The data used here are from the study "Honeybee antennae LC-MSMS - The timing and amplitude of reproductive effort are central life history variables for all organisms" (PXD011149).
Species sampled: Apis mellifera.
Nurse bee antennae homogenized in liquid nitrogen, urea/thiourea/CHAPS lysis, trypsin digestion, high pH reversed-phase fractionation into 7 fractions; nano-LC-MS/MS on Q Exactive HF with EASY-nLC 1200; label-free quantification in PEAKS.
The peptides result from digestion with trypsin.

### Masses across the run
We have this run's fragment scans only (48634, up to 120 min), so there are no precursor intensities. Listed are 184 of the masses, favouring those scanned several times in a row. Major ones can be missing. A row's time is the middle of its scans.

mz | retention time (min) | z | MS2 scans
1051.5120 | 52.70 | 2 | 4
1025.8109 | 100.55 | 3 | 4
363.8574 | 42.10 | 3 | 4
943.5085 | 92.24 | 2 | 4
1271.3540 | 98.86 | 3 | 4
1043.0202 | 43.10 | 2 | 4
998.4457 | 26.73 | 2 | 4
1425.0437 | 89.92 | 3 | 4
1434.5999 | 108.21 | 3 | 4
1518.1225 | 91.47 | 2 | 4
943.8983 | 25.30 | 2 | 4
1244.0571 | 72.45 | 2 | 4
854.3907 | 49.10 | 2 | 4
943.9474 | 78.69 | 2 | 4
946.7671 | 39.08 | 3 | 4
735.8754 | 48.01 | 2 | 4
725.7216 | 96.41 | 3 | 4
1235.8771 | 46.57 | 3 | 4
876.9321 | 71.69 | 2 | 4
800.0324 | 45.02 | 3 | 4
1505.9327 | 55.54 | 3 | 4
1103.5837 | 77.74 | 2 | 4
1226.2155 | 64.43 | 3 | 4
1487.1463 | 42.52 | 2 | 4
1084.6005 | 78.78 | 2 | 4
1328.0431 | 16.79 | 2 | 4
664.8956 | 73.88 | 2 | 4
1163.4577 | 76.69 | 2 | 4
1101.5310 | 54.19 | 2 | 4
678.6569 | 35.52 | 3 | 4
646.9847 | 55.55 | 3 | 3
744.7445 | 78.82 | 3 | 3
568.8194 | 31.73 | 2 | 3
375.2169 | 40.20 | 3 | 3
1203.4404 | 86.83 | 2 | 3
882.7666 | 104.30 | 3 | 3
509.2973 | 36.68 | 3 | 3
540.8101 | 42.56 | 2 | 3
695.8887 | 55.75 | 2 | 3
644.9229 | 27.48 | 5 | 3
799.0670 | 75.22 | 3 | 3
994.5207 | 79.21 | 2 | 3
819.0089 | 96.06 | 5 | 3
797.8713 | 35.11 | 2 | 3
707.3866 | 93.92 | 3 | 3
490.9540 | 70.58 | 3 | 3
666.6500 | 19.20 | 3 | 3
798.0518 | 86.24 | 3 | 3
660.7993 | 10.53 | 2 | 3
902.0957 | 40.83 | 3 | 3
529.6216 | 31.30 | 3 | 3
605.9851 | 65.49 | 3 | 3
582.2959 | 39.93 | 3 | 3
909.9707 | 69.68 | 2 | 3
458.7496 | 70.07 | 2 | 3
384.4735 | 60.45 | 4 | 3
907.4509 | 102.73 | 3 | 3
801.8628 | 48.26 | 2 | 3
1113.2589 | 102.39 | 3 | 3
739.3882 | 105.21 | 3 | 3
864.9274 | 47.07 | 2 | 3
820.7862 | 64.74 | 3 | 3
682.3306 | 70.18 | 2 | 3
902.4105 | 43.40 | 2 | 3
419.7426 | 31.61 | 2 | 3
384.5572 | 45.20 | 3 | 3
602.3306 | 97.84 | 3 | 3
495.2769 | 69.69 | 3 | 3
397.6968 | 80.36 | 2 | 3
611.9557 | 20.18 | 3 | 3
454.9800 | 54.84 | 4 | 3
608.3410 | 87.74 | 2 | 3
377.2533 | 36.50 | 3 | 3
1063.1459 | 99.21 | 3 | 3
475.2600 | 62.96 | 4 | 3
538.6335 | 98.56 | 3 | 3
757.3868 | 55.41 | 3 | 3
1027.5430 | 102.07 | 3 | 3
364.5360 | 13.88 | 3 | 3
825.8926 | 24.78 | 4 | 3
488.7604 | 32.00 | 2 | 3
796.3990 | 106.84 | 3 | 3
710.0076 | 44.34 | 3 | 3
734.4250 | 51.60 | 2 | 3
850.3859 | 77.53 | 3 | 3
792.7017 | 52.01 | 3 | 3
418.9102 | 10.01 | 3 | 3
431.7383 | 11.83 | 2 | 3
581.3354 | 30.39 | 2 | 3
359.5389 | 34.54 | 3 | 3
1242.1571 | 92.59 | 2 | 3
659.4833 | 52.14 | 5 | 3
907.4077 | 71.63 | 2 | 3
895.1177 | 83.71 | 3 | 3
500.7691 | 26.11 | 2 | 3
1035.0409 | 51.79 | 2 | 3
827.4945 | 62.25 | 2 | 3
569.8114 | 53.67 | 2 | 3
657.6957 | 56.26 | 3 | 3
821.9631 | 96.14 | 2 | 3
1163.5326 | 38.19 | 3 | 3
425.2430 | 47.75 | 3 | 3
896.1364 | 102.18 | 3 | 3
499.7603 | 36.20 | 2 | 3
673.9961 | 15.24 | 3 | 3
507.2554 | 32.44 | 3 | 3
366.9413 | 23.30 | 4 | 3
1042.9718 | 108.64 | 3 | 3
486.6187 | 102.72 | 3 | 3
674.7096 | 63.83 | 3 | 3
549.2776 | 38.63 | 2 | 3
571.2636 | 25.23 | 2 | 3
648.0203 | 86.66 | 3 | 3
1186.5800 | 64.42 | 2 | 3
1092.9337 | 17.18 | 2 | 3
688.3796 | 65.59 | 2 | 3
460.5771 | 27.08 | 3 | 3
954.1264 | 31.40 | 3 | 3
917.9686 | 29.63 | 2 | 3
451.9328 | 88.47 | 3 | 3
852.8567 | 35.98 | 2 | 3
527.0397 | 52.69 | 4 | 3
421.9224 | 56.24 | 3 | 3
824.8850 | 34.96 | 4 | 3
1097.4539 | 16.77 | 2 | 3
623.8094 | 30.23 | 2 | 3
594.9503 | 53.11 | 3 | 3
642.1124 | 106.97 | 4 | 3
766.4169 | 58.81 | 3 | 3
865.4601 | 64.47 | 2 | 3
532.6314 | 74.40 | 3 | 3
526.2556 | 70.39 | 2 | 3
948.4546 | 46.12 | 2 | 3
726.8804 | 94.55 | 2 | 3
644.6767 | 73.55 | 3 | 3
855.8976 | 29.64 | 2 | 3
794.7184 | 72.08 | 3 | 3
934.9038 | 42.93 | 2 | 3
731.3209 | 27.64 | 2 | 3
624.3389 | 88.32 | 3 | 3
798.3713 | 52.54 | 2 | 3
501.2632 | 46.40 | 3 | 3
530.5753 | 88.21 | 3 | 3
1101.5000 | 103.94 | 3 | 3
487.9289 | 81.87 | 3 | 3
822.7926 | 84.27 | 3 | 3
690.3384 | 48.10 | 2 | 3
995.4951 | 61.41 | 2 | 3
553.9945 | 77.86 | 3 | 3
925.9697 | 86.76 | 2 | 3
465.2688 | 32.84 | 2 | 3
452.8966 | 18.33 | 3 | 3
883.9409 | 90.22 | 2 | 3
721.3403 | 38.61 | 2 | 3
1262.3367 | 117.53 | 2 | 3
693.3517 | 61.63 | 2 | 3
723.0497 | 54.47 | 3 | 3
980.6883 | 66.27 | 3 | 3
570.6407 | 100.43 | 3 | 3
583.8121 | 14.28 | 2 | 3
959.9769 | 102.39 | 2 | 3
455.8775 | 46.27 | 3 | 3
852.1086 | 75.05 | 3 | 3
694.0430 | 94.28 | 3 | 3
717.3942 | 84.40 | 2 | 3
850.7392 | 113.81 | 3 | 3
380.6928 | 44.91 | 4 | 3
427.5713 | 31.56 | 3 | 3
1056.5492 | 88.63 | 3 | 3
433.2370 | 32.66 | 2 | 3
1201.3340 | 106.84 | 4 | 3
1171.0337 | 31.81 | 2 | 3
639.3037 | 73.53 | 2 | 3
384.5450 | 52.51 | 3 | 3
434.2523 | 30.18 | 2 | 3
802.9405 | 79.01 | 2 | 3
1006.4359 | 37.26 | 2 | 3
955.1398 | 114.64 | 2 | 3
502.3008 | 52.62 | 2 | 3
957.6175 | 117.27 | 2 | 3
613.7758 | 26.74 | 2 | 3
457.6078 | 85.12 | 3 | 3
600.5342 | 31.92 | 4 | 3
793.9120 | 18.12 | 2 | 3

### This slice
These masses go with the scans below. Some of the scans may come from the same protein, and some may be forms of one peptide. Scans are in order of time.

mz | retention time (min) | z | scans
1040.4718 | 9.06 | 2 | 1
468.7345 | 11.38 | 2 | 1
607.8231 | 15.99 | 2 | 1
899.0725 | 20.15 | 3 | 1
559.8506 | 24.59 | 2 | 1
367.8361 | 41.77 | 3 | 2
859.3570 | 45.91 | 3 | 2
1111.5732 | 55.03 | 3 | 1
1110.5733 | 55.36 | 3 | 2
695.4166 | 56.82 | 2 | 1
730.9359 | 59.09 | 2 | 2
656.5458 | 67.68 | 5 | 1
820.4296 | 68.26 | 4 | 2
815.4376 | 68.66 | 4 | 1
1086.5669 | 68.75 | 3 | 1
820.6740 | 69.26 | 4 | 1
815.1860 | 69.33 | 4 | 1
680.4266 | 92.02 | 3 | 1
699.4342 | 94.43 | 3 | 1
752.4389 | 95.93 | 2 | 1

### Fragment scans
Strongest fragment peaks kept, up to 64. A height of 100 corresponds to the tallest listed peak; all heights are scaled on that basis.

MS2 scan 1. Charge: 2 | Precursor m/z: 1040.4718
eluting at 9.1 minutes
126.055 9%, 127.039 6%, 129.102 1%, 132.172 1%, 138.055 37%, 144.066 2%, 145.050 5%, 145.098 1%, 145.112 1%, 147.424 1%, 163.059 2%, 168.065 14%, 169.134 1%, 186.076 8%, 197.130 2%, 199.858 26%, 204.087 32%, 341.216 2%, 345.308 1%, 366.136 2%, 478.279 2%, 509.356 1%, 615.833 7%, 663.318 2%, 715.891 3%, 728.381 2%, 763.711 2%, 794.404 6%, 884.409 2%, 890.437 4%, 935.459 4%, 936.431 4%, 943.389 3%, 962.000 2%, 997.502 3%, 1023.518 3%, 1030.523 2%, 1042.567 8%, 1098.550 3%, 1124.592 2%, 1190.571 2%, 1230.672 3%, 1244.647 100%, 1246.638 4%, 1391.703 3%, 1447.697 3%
Assigned peaks: nothing assigned
Shortlist: unidentified

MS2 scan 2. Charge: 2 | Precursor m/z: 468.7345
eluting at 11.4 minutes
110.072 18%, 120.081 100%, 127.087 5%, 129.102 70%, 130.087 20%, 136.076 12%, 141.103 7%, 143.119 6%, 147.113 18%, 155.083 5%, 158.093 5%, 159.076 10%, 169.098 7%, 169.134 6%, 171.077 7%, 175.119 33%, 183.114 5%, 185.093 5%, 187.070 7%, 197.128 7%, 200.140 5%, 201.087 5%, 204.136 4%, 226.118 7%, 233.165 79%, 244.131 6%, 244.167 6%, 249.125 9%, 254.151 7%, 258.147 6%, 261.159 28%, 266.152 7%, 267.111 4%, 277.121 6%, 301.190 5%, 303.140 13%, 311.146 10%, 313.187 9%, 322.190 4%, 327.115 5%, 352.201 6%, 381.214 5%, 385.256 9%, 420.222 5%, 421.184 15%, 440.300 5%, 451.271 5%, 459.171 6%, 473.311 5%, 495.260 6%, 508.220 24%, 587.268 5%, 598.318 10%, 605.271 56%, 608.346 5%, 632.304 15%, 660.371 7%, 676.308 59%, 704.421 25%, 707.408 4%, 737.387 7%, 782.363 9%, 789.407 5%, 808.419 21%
Assigned peaks: [(147.113, "y1"), (421.184, "y3"), (508.220, "y4"), (605.271, "y5"), (303.140, "y5 2+"), (789.407, "y7"), (261.159, "b2"), (676.308, "b6"), (129.102, "y1-H2O"), (130.087, "y1-NH3"), (244.131, "y2-NH3"), (587.268, "y5-H2O"), (233.165, "a2"), (141.103, "internal-AP-CO"), (169.098, "internal-AP"), (185.093, "internal-PS"), (120.081, "Imm-F")]
Shortlist:
1. FIAPSC(+57.02)NK - 0.99

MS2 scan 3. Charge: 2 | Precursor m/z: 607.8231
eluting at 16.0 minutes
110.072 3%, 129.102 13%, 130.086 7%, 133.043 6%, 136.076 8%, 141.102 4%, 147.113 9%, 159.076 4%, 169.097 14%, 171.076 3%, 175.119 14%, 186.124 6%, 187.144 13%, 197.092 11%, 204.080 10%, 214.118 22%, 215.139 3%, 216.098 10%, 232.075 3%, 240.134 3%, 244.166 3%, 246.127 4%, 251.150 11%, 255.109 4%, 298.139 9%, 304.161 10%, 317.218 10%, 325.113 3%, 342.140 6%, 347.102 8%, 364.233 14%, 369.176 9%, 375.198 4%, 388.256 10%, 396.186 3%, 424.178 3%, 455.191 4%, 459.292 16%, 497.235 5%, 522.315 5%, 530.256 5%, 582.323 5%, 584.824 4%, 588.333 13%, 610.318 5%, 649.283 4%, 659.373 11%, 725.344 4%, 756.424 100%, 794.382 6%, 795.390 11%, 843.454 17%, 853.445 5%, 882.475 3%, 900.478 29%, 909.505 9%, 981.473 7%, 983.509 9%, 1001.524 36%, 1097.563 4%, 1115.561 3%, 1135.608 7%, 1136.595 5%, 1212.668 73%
Assigned peaks: [(147.113, "y1"), (317.218, "y3"), (388.256, "y4"), (459.292, "y5"), (588.333, "y6"), (659.373, "y7"), (756.424, "y8"), (843.454, "y9"), (900.478, "y10"), (1001.524, "y11"), (1115.561, "y12"), (214.118, "b2"), (129.102, "y1-H2O"), (130.086, "y1-NH3"), (882.475, "y10-H2O"), (983.509, "y11-H2O"), (1097.563, "y12-H2O"), (197.092, "b2-NH3"), (298.139, "b3-NH3"), (186.124, "a2"), (141.102, "internal-PA-CO"), (159.076, "internal-TG"), (169.097, "internal-PA"), (216.098, "internal-NT"), (369.176, "internal-PAEA"), (497.235, "internal-PAEAAG")]
Shortlist:
1. VNTGSPAEAAGLK - 0.99

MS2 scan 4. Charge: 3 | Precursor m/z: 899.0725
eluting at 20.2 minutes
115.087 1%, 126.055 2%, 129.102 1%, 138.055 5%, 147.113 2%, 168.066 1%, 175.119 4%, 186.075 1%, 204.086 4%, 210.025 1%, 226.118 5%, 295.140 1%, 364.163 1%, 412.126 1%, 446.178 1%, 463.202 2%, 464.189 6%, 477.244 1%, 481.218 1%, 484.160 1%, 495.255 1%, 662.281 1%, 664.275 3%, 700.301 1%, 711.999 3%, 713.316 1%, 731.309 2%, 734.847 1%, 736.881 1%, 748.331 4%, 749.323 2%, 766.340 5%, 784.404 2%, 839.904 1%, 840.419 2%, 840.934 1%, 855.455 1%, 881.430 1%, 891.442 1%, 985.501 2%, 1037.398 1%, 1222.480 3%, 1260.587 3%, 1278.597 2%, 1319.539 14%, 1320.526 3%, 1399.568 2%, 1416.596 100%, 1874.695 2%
Assigned peaks: [(175.119, "y1"), (464.189, "y3"), (664.275, "y5"), (1037.398, "y8"), (1222.480, "y10"), (1319.539, "y11"), (1416.596, "y12"), (481.218, "b4"), (766.340, "b7"), (1278.597, "b12"), (446.178, "y3-H2O"), (1399.568, "y12-NH3"), (700.301, "y12-NH3 2+"), (463.202, "b4-H2O"), (748.331, "b7-H2O"), (749.323, "b7-NH3"), (1260.587, "b12-H2O"), (226.118, "internal-QP")]
Shortlist:
1. QHSQPSTPQSSLPPGQNVC(+57.02)AEC(+57.02)ER picked at isotope +1 - 0.90

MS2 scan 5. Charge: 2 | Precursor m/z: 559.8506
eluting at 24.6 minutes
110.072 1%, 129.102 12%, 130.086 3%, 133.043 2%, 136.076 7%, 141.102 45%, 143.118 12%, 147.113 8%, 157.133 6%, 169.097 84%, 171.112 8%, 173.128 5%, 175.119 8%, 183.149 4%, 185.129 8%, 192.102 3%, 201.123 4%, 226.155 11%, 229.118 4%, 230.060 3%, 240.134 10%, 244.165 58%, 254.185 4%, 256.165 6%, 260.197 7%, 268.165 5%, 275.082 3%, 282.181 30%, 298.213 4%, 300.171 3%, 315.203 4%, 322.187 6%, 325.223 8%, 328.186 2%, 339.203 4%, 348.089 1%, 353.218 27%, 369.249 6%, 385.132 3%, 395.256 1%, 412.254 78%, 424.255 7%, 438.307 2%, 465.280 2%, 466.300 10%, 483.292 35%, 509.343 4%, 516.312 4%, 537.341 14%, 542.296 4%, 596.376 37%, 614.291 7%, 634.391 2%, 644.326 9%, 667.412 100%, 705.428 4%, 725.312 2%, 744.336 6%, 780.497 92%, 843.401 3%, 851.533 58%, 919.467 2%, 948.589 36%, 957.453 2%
Assigned peaks: [(147.113, "y1"), (244.165, "y2"), (315.203, "y3"), (412.254, "y4"), (483.292, "y5"), (596.376, "y6"), (667.412, "y7"), (780.497, "y8"), (851.533, "y9"), (948.589, "y10"), (171.112, "b2"), (268.165, "b3"), (339.203, "b4"), (129.102, "y1-H2O"), (130.086, "y1-NH3"), (226.155, "y2-H2O"), (143.118, "a2"), (141.102, "internal-AP-CO"), (157.133, "internal-AI-CO"), (169.097, "internal-AP"), (185.129, "internal-AI"), (240.134, "internal-APA"), (256.165, "internal-AIA"), (282.181, "internal-PAI"), (298.213, "internal-IAL"), (353.218, "internal-APAI"), (369.249, "internal-AIAL"), (466.300, "internal-PAIAL"), (537.341, "internal-PAIALA")]
Shortlist:
1. VAPAIALAPAPK - 0.99

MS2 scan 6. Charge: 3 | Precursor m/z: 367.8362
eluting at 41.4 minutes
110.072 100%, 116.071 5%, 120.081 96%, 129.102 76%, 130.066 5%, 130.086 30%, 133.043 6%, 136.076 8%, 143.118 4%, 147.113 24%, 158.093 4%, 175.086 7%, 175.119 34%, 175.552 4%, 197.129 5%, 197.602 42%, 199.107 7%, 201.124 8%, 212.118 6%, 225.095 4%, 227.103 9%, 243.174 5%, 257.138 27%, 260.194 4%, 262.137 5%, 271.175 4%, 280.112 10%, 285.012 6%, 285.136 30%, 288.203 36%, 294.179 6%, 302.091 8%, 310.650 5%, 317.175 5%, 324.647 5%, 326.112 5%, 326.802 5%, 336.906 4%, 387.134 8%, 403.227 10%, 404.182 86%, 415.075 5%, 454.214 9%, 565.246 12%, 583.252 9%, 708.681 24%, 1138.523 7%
Assigned peaks: [(147.113, "y1"), (294.179, "y2"), (454.214, "y3"), (583.252, "y4"), (285.136, "b2"), (324.647, "b5 2+"), (129.102, "y1-H2O"), (130.086, "y1-NH3"), (565.246, "y4-H2O"), (404.182, "b3-H2O"), (257.138, "a2"), (199.107, "internal-PE-CO"), (227.103, "internal-PE"), (387.134, "internal-PEC(+57.02)"), (110.072, "Imm-H"), (120.081, "Imm-F"), (133.043, "Imm-C(cam)")]
Shortlist:
1. HFHPEC(+57.02)FK - 0.99

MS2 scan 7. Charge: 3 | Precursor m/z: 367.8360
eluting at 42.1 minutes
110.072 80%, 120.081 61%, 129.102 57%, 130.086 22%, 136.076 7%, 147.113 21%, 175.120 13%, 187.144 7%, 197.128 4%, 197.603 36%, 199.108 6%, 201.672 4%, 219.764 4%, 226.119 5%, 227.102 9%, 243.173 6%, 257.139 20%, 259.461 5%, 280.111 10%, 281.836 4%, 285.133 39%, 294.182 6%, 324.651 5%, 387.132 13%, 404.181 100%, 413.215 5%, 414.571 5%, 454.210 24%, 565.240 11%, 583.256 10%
Same precursor as scan 6. The peaks in common include scan 6's b2, b5 2+, y1, y2, y3 and y4.
Assigned peaks: [(147.113, "y1"), (294.182, "y2"), (454.210, "y3"), (583.256, "y4"), (285.133, "b2"), (324.651, "b5 2+"), (129.102, "y1-H2O"), (130.086, "y1-NH3"), (565.240, "y4-H2O"), (404.181, "b3-H2O"), (257.139, "a2"), (199.108, "internal-PE-CO"), (227.102, "internal-PE"), (387.132, "internal-PEC(+57.02)"), (110.072, "Imm-H"), (120.081, "Imm-F")]
Shortlist:
1. HFHPEC(+57.02)FK - 0.99

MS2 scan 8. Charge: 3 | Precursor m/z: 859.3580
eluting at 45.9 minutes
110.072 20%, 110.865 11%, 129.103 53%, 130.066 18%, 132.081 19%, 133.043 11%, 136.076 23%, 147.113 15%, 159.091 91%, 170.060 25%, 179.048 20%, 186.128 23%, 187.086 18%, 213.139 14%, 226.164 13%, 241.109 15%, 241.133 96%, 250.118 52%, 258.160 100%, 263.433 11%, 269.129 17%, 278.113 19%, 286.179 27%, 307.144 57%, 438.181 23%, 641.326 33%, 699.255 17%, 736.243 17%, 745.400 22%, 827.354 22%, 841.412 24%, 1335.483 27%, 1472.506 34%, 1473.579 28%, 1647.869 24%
Assigned peaks: [(147.113, "y1"), (307.144, "y2"), (438.181, "y3"), (699.255, "y5"), (1335.483, "y10"), (129.103, "y1-H2O"), (258.160, "a2"), (110.072, "Imm-H"), (133.043, "Imm-C(cam)"), (136.076, "Imm-Y"), (159.091, "Imm-W")]
Shortlist:
1. WVEALNNNYHSQC(+57.02)FNC(+57.02)TMC(+57.02)K - 0.90

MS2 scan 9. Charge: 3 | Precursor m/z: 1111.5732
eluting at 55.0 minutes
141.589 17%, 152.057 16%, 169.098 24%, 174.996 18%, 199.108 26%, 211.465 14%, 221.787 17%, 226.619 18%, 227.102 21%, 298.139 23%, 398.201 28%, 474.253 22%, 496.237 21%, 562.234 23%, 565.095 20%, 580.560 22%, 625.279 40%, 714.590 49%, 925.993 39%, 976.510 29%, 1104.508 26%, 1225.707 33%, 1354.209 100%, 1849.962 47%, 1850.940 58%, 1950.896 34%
Assigned peaks: [(474.253, "y4"), (925.993, "y18 2+"), (976.510, "y19 2+"), (199.108, "b2"), (496.237, "b5"), (625.279, "b6"), (298.139, "internal-EPA"), (398.201, "internal-PTAQ")]
Shortlist:
1. TPEPAEPTAQSGVITPC(+57.02)SPALAGLRPVSAPETK picked at isotope +3 - 0.50
2. TPEPAEPTAQ(+0.98)SGVITPC(+57.02)SPALAGLRPVSAPETK picked at isotope +2 - 0.05
Deamidation and a 13C precursor both add about 1 Da.

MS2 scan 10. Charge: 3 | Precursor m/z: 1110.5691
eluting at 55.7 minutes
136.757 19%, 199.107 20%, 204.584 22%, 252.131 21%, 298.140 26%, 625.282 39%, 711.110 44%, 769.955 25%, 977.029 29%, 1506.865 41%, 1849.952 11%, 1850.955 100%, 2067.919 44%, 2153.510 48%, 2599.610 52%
Assigned peaks: [(1506.865, "y15"), (1850.955, "y18"), (199.107, "b2"), (625.282, "b6"), (298.140, "internal-EPA")]
Shortlist:
1. TPEPAEPTAQSGVITPC(+57.02)SPALAGLRPVSAPETK - 0.60

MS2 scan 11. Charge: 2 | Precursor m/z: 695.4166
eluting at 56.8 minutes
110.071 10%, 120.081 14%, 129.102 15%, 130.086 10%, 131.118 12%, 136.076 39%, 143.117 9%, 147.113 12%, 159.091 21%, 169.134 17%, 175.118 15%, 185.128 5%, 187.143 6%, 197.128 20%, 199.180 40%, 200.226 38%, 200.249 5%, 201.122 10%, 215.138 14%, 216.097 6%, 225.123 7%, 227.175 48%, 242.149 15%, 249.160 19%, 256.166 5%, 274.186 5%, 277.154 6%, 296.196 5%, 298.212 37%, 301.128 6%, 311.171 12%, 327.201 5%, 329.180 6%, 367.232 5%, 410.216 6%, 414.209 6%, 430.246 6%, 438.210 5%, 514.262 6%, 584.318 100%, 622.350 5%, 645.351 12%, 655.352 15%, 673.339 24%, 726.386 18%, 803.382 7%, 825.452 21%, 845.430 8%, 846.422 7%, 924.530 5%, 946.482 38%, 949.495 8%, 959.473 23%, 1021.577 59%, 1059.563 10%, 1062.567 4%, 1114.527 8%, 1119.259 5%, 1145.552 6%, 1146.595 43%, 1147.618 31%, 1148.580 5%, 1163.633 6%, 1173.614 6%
Assigned peaks: [(147.113, "y1"), (430.246, "y3"), (584.318, "y5"), (655.352, "y6"), (726.386, "y7"), (825.452, "y8"), (924.530, "y9"), (1021.577, "y10"), (227.175, "b2"), (298.212, "b3"), (129.102, "y1-H2O"), (130.086, "y1-NH3"), (199.180, "a2"), (242.149, "internal-VAA"), (256.166, "internal-LAA"), (296.196, "internal-PVV"), (367.232, "internal-APVV"), (438.210, "internal-PGPW"), (159.091, "Imm-W")]
Shortlist:
1. LLAAPVVAAPGPWK - 0.99

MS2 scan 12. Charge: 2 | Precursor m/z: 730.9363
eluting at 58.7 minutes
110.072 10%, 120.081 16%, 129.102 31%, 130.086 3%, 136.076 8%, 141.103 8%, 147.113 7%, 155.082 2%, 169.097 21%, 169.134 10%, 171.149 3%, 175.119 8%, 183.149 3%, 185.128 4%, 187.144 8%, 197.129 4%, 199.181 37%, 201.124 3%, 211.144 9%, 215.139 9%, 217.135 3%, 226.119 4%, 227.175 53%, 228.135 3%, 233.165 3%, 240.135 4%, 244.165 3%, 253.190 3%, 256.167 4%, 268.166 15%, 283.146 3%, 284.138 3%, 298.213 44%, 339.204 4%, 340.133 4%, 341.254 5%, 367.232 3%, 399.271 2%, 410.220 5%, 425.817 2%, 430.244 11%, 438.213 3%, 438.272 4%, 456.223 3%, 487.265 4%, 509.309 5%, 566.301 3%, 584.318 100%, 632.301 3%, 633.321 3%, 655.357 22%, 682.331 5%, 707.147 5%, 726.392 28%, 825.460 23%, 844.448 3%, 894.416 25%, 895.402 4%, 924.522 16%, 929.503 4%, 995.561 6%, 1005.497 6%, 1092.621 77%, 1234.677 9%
Assigned peaks: [(147.113, "y1"), (430.244, "y3"), (487.265, "y4"), (584.318, "y5"), (655.357, "y6"), (726.392, "y7"), (825.460, "y8"), (924.522, "y9"), (995.561, "y10"), (1092.621, "y11"), (227.175, "b2"), (298.213, "b3"), (129.102, "y1-H2O"), (130.086, "y1-NH3"), (199.181, "a2"), (141.103, "internal-AP-CO"), (155.082, "internal-PG"), (169.097, "internal-AP"), (185.128, "internal-LA"), (226.119, "internal-APG"), (240.135, "internal-AAP"), (256.167, "internal-LAA"), (268.166, "internal-PAV"), (284.138, "internal-PW"), (339.204, "internal-APAV"), (367.232, "internal-PAVV"), (438.213, "internal-PGPW"), (438.272, "internal-PAVVA"), (509.309, "internal-PAVVAA")]
Shortlist:
1. LLAAPAVVAAPGPWK - 0.99

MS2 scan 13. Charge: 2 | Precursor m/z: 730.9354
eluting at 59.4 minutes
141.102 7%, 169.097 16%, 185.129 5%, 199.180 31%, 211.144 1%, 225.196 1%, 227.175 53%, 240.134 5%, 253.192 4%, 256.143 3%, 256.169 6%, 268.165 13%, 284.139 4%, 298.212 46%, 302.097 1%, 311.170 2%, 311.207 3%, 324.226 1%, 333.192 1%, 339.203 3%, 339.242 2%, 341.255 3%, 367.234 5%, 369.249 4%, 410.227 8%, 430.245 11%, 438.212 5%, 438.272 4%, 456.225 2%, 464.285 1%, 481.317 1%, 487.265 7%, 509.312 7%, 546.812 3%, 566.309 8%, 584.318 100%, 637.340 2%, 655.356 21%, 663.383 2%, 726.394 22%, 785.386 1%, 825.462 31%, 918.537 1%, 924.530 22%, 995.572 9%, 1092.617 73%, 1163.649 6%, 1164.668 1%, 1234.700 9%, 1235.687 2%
The same precursor as scan 12. Recurring here: that scan's y4, y5, y6, y7, y8, y9, y10 and y11.
Assigned peaks: [(333.192, "y2"), (430.245, "y3"), (487.265, "y4"), (584.318, "y5"), (655.356, "y6"), (726.394, "y7"), (825.462, "y8"), (924.530, "y9"), (995.572, "y10"), (1092.617, "y11"), (546.812, "y11 2+"), (1163.649, "y12"), (1234.700, "y13"), (227.175, "b2"), (298.212, "b3"), (369.249, "b4"), (199.180, "a2"), (341.255, "a4"), (141.102, "internal-AP-CO"), (169.097, "internal-AP"), (185.129, "internal-LA"), (240.134, "internal-AAP"), (256.143, "internal-PW-CO"), (268.165, "internal-PAV"), (284.139, "internal-PW"), (311.170, "internal-AAPA"), (339.203, "internal-APAV"), (367.234, "internal-PAVV"), (438.212, "internal-PGPW"), (438.272, "internal-PAVVA"), (509.312, "internal-PAVVAA")]
Shortlist:
1. LLAAPAVVAAPGPWK - 0.99

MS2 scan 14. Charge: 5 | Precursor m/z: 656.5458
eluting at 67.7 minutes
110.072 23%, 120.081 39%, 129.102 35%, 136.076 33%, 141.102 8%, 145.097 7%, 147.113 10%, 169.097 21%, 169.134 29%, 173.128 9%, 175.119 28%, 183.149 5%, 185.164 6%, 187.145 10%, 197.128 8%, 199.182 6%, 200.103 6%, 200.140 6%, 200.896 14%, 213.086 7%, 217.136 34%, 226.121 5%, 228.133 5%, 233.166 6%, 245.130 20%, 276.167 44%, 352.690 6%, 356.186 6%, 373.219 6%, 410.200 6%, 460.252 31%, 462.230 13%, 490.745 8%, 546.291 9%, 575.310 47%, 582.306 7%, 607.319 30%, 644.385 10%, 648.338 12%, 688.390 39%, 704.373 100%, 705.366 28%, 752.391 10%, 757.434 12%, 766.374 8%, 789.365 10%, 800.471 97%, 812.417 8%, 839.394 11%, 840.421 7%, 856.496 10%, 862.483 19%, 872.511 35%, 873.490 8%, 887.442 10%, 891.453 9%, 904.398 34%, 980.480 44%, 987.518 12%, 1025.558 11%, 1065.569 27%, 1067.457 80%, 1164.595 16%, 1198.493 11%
Assigned peaks: [(175.119, "y1"), (276.167, "y2"), (373.219, "y3"), (460.252, "y4"), (607.319, "y5"), (704.373, "y6"), (352.690, "y6 2+"), (169.097, "b2"), (546.291, "b12 2+"), (410.200, "b5-H2O"), (752.391, "b9-H2O"), (141.102, "a2"), (110.072, "Imm-H"), (120.081, "Imm-F")]
Shortlist:
1. APASTISAALAHAPLSPPLSNHASSPQPFSPTR - 0.90
Probably co-isolated: ISEITHANNIALIIADTR/3 at m/z 655.70, with y4 462.230, y5 575.310, b9 980.480, b11 1164.595

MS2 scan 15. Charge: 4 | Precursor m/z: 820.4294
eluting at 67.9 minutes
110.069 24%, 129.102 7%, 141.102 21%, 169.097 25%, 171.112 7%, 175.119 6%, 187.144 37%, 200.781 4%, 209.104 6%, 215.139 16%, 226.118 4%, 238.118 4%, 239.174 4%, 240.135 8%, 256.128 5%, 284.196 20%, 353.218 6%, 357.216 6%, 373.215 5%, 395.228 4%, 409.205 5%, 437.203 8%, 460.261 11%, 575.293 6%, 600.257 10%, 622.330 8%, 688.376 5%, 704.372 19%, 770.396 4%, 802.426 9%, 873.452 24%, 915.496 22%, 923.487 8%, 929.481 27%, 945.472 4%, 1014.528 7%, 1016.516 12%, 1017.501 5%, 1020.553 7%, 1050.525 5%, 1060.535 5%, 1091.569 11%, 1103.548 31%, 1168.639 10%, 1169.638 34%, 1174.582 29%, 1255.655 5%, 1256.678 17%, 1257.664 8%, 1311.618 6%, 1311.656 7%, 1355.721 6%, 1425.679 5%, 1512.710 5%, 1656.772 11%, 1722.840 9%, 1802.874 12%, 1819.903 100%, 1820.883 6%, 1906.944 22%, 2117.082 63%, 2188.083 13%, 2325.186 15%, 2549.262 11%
Same neutral mass as scan 14, at another charge and at about the same time. Shared peaks include scan 14's b2, y1, y3 and y6.
Assigned peaks: [(175.119, "y1"), (373.215, "y3"), (704.372, "y6"), (929.481, "y8"), (1016.516, "y9"), (1103.548, "y10"), (1174.582, "y11"), (1311.656, "y12"), (1425.679, "y13"), (1512.710, "y14"), (1722.840, "y16"), (1819.903, "y17"), (1906.944, "y18"), (2117.082, "y20"), (2188.083, "y21"), (2325.186, "y22"), (169.097, "b2"), (240.135, "b3"), (770.396, "b9"), (1091.569, "b12"), (1802.874, "y17-NH3"), (945.472, "y18-NH3 2+"), (1050.525, "y20-NH3 2+"), (141.102, "a2"), (187.144, "internal-TI-CO"), (209.104, "internal-AH"), (215.139, "internal-TI"), (226.118, "internal-PQ"), (238.118, "internal-PAS-H2O"), (256.128, "internal-PAS"), (395.228, "internal-PLSP"), (110.069, "Imm-H")]
Shortlist:
1. APASTISAALAHAPLSPPLSNHASSPQPFSPTR - 0.99

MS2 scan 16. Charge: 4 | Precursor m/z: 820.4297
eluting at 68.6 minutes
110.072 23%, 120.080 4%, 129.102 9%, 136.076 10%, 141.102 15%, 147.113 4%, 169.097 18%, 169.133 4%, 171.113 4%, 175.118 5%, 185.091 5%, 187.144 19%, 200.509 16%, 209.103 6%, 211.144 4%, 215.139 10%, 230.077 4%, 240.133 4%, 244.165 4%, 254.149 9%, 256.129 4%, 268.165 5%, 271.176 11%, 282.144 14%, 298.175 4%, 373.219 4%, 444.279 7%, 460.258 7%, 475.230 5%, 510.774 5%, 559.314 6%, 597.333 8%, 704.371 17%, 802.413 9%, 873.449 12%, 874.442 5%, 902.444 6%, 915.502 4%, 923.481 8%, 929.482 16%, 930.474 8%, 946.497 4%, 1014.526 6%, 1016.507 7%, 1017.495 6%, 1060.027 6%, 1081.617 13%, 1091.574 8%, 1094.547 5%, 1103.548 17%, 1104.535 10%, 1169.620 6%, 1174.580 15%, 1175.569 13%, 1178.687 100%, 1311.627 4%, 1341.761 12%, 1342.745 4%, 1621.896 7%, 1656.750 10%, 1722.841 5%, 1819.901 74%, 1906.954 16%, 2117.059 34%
Same precursor as scan 15. The peaks in common include that scan's y9, y10, y11, y12, y16, y17, y18 and y20.
Assigned peaks: [(175.118, "y1"), (373.219, "y3"), (460.258, "y4"), (704.371, "y6"), (929.482, "y8"), (1016.507, "y9"), (1103.548, "y10"), (1174.580, "y11"), (1311.627, "y12"), (1722.841, "y16"), (1819.901, "y17"), (1906.954, "y18"), (2117.059, "y20"), (1094.547, "y21 2+"), (169.097, "b2"), (240.133, "b3"), (1091.574, "b12"), (141.102, "a2"), (185.091, "internal-SP"), (187.144, "internal-TI-CO"), (209.103, "internal-AH"), (211.144, "internal-PL"), (215.139, "internal-TI"), (256.129, "internal-PAS"), (282.144, "internal-SPP"), (298.175, "internal-PLS"), (110.072, "Imm-H"), (120.080, "Imm-F")]
Shortlist:
1. APASTISAALAHAPLSPPLSNHASSPQPFSPTR - 0.99

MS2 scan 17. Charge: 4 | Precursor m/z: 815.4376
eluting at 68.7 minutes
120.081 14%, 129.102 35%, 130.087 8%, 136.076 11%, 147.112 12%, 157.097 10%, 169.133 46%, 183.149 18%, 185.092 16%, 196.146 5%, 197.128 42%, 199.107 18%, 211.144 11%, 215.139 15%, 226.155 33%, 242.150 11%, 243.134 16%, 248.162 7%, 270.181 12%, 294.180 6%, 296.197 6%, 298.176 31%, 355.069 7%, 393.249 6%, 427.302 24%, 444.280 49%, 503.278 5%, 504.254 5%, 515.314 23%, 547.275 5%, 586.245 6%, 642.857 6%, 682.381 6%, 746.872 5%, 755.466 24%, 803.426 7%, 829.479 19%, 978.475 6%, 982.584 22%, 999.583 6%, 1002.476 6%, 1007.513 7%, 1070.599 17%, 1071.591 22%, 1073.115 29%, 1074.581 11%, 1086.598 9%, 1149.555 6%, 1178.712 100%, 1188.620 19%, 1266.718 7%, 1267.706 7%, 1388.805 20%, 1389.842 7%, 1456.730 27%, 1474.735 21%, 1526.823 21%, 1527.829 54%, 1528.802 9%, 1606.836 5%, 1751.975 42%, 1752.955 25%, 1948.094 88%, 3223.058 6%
Assigned peaks: [(147.112, "y1"), (248.162, "y2"), (444.280, "y4"), (515.314, "y5"), (829.479, "y8"), (999.583, "y10"), (1086.598, "y11"), (642.857, "y13 2+"), (1007.513, "b10"), (504.254, "b10 2+"), (746.872, "b15 2+"), (803.426, "b16 2+"), (129.102, "y1-H2O"), (130.087, "y1-NH3"), (1266.718, "y13-H2O"), (1267.706, "y13-NH3"), (1474.735, "b15-H2O")]
Shortlist:
1. GGGTWKPHVSPISSTLPSPSPTSGLSNIAPVTK picked at isotope +1 - 0.90

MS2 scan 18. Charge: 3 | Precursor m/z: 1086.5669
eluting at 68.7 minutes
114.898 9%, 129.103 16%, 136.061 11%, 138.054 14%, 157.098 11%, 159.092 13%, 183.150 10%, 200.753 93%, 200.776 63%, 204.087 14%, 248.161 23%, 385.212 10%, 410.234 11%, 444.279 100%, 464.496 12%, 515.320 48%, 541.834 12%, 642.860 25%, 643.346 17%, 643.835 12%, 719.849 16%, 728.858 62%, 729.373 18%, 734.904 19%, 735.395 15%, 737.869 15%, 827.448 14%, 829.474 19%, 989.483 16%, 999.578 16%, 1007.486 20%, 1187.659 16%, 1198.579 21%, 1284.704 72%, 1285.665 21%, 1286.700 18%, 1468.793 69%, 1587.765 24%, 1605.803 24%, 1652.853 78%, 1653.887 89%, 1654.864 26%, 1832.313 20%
Assigned peaks: [(248.161, "y2"), (444.279, "y4"), (515.320, "y5"), (829.474, "y8"), (999.578, "y10"), (1187.659, "y12"), (1284.704, "y13"), (642.860, "y13 2+"), (1468.793, "y15"), (734.904, "y15 2+"), (1652.853, "y17"), (1007.486, "b10"), (129.103, "y1-H2O"), (989.483, "b10-H2O"), (643.835, "b13-H2O 2+"), (737.869, "b15-H2O 2+"), (159.092, "Imm-W")]
Shortlist:
1. GGGTWKPHVSPISSTLPSPSPTSGLSNIAPVTK - 0.90

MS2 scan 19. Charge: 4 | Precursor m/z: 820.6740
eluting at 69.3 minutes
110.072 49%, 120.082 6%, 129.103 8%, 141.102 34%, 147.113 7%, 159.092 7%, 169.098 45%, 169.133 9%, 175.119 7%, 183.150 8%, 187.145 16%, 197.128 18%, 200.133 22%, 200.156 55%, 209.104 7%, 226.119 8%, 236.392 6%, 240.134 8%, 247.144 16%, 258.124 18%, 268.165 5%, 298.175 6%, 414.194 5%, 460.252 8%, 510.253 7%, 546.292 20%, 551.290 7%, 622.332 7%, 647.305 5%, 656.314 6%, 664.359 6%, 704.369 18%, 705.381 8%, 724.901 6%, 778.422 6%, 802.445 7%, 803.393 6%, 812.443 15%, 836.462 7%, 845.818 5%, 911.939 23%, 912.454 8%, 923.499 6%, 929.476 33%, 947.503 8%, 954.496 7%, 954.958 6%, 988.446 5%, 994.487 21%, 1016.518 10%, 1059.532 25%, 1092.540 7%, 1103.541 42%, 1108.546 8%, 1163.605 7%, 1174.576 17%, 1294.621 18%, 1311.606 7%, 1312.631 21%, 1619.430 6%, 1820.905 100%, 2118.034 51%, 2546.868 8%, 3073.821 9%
Compared with scan 14, the neutral mass is about 0.97 Da heavier. Recurring here: scan 14's b2, b12 2+, y1, y4 and y6.
Assigned peaks: [(175.119, "y1"), (460.252, "y4"), (704.369, "y6"), (929.476, "y8"), (1016.518, "y9"), (1103.541, "y10"), (1174.576, "y11"), (656.314, "y12 2+"), (1820.905, "y17"), (2118.034, "y20"), (1059.532, "y20 2+"), (1163.605, "y22 2+"), (169.098, "b2"), (240.134, "b3"), (546.292, "b12 2+"), (912.454, "y8-NH3"), (1294.621, "y12-NH3"), (141.102, "a2"), (209.104, "internal-AH"), (226.119, "internal-PQ"), (298.175, "internal-PLS"), (510.253, "internal-PPLSN(+0.98)"), (110.072, "Imm-H"), (120.082, "Imm-F")]
Shortlist:
1. APASTISAALAHAPLSPPLSN(+0.98)HASSPQPFSPTR - 0.75

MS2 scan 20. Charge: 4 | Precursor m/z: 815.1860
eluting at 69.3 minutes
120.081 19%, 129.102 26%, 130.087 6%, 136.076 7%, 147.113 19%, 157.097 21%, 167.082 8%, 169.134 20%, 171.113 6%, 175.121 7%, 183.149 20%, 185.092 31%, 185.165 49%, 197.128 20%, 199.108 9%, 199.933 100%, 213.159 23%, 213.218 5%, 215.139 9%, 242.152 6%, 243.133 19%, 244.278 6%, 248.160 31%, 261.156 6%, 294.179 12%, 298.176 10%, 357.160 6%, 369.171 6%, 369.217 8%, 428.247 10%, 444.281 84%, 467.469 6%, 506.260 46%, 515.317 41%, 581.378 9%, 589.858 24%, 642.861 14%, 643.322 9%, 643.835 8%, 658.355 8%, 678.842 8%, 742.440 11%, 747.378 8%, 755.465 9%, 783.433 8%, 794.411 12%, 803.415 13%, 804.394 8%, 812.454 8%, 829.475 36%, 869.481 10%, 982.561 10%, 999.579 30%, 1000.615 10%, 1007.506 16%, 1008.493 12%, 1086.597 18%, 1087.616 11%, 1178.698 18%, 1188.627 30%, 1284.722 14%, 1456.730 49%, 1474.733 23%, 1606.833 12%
The same neutral mass as scan 18, at another charge. Recurring here: scan 18's b10, y2, y4, y5, y8, y10, y13 and y13 2+.
Assigned peaks: [(147.113, "y1"), (248.160, "y2"), (444.281, "y4"), (515.317, "y5"), (742.440, "y7"), (829.475, "y8"), (999.579, "y10"), (1284.722, "y13"), (642.861, "y13 2+"), (1007.506, "b10"), (803.415, "b16 2+"), (129.102, "y1-H2O"), (130.087, "y1-NH3"), (812.454, "y8-NH3"), (982.561, "y10-NH3"), (643.835, "b13-H2O 2+"), (1474.733, "b15-H2O"), (794.411, "b16-H2O 2+"), (298.176, "internal-SPI"), (428.247, "internal-LSNI")]
Shortlist:
1. GGGTWKPHVSPISSTLPSPSPTSGLSNIAPVTK - 0.90

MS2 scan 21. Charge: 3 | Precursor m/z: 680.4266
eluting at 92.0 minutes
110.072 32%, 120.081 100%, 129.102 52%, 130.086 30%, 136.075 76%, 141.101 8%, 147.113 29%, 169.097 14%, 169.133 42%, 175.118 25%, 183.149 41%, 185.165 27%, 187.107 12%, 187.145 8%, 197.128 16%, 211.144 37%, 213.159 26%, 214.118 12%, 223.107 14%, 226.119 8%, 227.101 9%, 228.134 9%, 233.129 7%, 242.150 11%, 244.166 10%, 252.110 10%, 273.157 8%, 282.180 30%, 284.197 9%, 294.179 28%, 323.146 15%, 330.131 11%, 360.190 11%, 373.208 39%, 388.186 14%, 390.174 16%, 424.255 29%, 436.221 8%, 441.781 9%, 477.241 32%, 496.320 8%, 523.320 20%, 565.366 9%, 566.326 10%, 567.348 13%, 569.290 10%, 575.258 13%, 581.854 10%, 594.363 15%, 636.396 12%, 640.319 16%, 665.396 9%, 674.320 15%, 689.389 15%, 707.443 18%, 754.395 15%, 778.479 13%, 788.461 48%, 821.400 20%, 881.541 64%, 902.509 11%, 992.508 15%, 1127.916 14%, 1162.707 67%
Assigned peaks: [(147.113, "y1"), (244.166, "y2"), (881.541, "y9"), (1162.707, "y12"), (581.854, "y12 2+"), (213.159, "b2"), (284.197, "b3"), (523.320, "b6"), (636.396, "b7"), (707.443, "b8"), (778.479, "b9"), (129.102, "y1-H2O"), (130.086, "y1-NH3"), (185.165, "a2"), (242.150, "internal-AAV"), (282.180, "internal-PAL"), (424.255, "internal-PALAA"), (567.348, "internal-PTIALA")]
Shortlist:
1. VIAAPALAAVPLAPTIALAAPK - 0.90

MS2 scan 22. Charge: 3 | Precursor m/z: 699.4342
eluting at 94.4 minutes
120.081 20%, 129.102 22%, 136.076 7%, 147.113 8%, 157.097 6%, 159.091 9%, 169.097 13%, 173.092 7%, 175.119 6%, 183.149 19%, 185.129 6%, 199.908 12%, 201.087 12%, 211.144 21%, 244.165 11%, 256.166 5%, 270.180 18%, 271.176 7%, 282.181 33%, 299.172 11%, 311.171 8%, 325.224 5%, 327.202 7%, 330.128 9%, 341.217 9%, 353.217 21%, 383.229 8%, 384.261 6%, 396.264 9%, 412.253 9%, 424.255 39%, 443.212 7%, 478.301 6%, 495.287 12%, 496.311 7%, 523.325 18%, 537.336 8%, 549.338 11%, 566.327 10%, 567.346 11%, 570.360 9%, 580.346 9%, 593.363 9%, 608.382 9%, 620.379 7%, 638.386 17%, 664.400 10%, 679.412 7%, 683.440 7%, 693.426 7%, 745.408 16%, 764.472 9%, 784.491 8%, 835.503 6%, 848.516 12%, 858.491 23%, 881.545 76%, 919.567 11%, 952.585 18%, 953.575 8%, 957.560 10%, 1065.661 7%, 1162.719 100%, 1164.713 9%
Against scan 21, the neutral mass is about 57.02 Da heavier. Shared peaks include that scan's y1, y2, y9 and y12. Shifted by that mass: that scan's b2 to 270.180 (b3 here), b3 to 341.217 (b4 here), b6 to 580.346 (b7 here), b7 to 693.426 (b8 here), b8 to 764.472 (b9 here).
Assigned peaks: [(147.113, "y1"), (244.165, "y2"), (570.360, "y6"), (683.440, "y7"), (784.491, "y8"), (881.545, "y9"), (952.585, "y10"), (1065.661, "y11"), (1162.719, "y12"), (157.097, "b2"), (270.180, "b3"), (341.217, "b4"), (412.253, "b5"), (580.346, "b7"), (693.426, "b8"), (764.472, "b9"), (835.503, "b10"), (129.102, "a2"), (384.261, "a5"), (256.166, "internal-IAA"), (282.181, "internal-PAL"), (311.171, "internal-AAPA"), (327.202, "internal-ALAA"), (353.217, "internal-IAAP"), (383.229, "internal-LAPT"), (424.255, "internal-PALAA"), (496.311, "internal-PTIAL"), (523.325, "internal-PALAAV"), (567.346, "internal-PTIALA"), (593.363, "internal-PLAPTI")]
Shortlist:
1. GVIAAPALAAVPLAPTIALAAPK - 0.99
Probably co-isolated: AEELVLGDVVEVK/2 at m/z 700.39, with b2 201.087, b3 330.128, b4 443.212, y7 745.408, y8 858.491, y9 957.560

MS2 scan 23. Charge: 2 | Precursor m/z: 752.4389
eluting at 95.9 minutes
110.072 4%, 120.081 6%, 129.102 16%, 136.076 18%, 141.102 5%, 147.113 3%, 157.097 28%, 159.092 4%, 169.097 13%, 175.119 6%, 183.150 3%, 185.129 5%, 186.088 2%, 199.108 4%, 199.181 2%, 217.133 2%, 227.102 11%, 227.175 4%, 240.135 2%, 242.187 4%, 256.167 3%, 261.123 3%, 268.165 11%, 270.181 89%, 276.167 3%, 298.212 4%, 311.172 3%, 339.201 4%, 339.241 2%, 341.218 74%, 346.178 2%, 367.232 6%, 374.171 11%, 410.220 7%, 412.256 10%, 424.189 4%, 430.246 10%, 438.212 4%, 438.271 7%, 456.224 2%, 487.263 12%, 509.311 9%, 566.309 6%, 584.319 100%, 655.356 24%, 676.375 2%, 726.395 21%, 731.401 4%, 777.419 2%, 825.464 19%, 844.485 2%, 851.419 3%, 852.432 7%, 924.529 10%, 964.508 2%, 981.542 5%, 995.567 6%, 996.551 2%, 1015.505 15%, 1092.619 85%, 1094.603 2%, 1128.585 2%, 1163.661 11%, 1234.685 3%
Relative to scan 12, the neutral mass is about 43.01 Da heavier. The peaks in common include scan 12's y4, y5, y6, y7, y8, y9, y10 and y11. Shifted by that mass: that scan's b2 to 270.181, b3 to 341.218.
Assigned peaks: [(147.113, "y1"), (430.246, "y3"), (487.263, "y4"), (584.319, "y5"), (655.356, "y6"), (726.395, "y7"), (825.464, "y8"), (924.529, "y9"), (995.567, "y10"), (1092.619, "y11"), (1163.661, "y12"), (1234.685, "y13"), (157.097, "b1"), (270.181, "b2"), (341.218, "b3"), (412.256, "b4"), (509.311, "b5"), (129.102, "a1"), (242.187, "a2"), (141.102, "internal-AP-CO"), (169.097, "internal-AP"), (185.129, "internal-LA"), (240.135, "internal-AAP"), (256.167, "internal-LAA"), (268.165, "internal-PAV"), (311.172, "internal-AAPA"), (339.201, "internal-APAV"), (367.232, "internal-PAVV"), (438.212, "internal-PGPW"), (438.271, "internal-PAVVA"), (159.092, "Imm-W")]
Shortlist:
1. (+43.01)-LLAAPAVVAAPGPWK - 0.90

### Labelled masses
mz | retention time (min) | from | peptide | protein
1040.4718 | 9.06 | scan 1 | unknown | -
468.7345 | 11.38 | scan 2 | FIAPSC(+57.02)NK | Titin isoform X4 (A0A7M7MPA9)
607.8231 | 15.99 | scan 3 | VNTGSPAEAAGLK | Titin isoform X4 (A0A7M7MPA9)
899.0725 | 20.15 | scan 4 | QHSQPSTPQSSLPPGQNVC(+57.02)AEC(+57.02)ER picked at isotope +1 | Titin isoform X4 (A0A7M7MPA9)
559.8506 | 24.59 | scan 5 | VAPAIALAPAPK | APD2
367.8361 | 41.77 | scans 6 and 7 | HFHPEC(+57.02)FK | Titin isoform X4 (A0A7M7MPA9)
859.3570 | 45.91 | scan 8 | WVEALNNNYHSQC(+57.02)FNC(+57.02)TMC(+57.02)K | Titin isoform X4 (A0A7M7MPA9)
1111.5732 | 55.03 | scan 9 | TPEPAEPTAQSGVITPC(+57.02)SPALAGLRPVSAPETK picked at isotope +3 (uncertain) | Titin isoform X4 (A0A7M7MPA9), if the peptide is right
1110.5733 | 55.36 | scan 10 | TPEPAEPTAQSGVITPC(+57.02)SPALAGLRPVSAPETK (uncertain) | Titin isoform X4 (A0A7M7MPA9), if the peptide is right
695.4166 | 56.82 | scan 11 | LLAAPVVAAPGPWK | a variant or close relative of APD2
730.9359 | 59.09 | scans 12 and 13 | LLAAPAVVAAPGPWK | APD2
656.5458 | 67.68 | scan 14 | APASTISAALAHAPLSPPLSNHASSPQPFSPTR | a variant or close relative of Titin isoform X4 (A0A7M7MPA9)
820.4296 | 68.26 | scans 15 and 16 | APASTISAALAHAPLSPPLSNHASSPQPFSPTR | a variant or close relative of Titin isoform X4 (A0A7M7MPA9)
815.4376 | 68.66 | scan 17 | GGGTWKPHVSPISSTLPSPSPTSGLSNIAPVTK picked at isotope +1 | Titin isoform X4 (A0A7M7MPA9)
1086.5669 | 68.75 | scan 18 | GGGTWKPHVSPISSTLPSPSPTSGLSNIAPVTK | Titin isoform X4 (A0A7M7MPA9)
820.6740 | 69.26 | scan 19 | APASTISAALAHAPLSPPLSN(+0.98)HASSPQPFSPTR (uncertain) | a variant or close relative of Titin isoform X4 (A0A7M7MPA9), if the peptide is right
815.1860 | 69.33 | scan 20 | GGGTWKPHVSPISSTLPSPSPTSGLSNIAPVTK | Titin isoform X4 (A0A7M7MPA9)
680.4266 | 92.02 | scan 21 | VIAAPALAAVPLAPTIALAAPK | APD2
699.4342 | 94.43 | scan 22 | GVIAAPALAAVPLAPTIALAAPK | APD2
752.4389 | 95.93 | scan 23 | (+43.01)-LLAAPAVVAAPGPWK | APD2

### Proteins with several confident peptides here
- Scans 2, 3, 4, 6, 7, 8, 14, 15, 16, 17, 18 and 20: 7 peptides of Titin isoform X4 (LOC410204, A0A7M7MPA9) or of its close relatives. Scans 9, 10 and 19 may belong here too.
- Scans 5, 11, 12, 13, 21, 22 and 23: 5 peptides of Apidermin 2 (APD2, A0A7M6UUR2) or of its close relatives.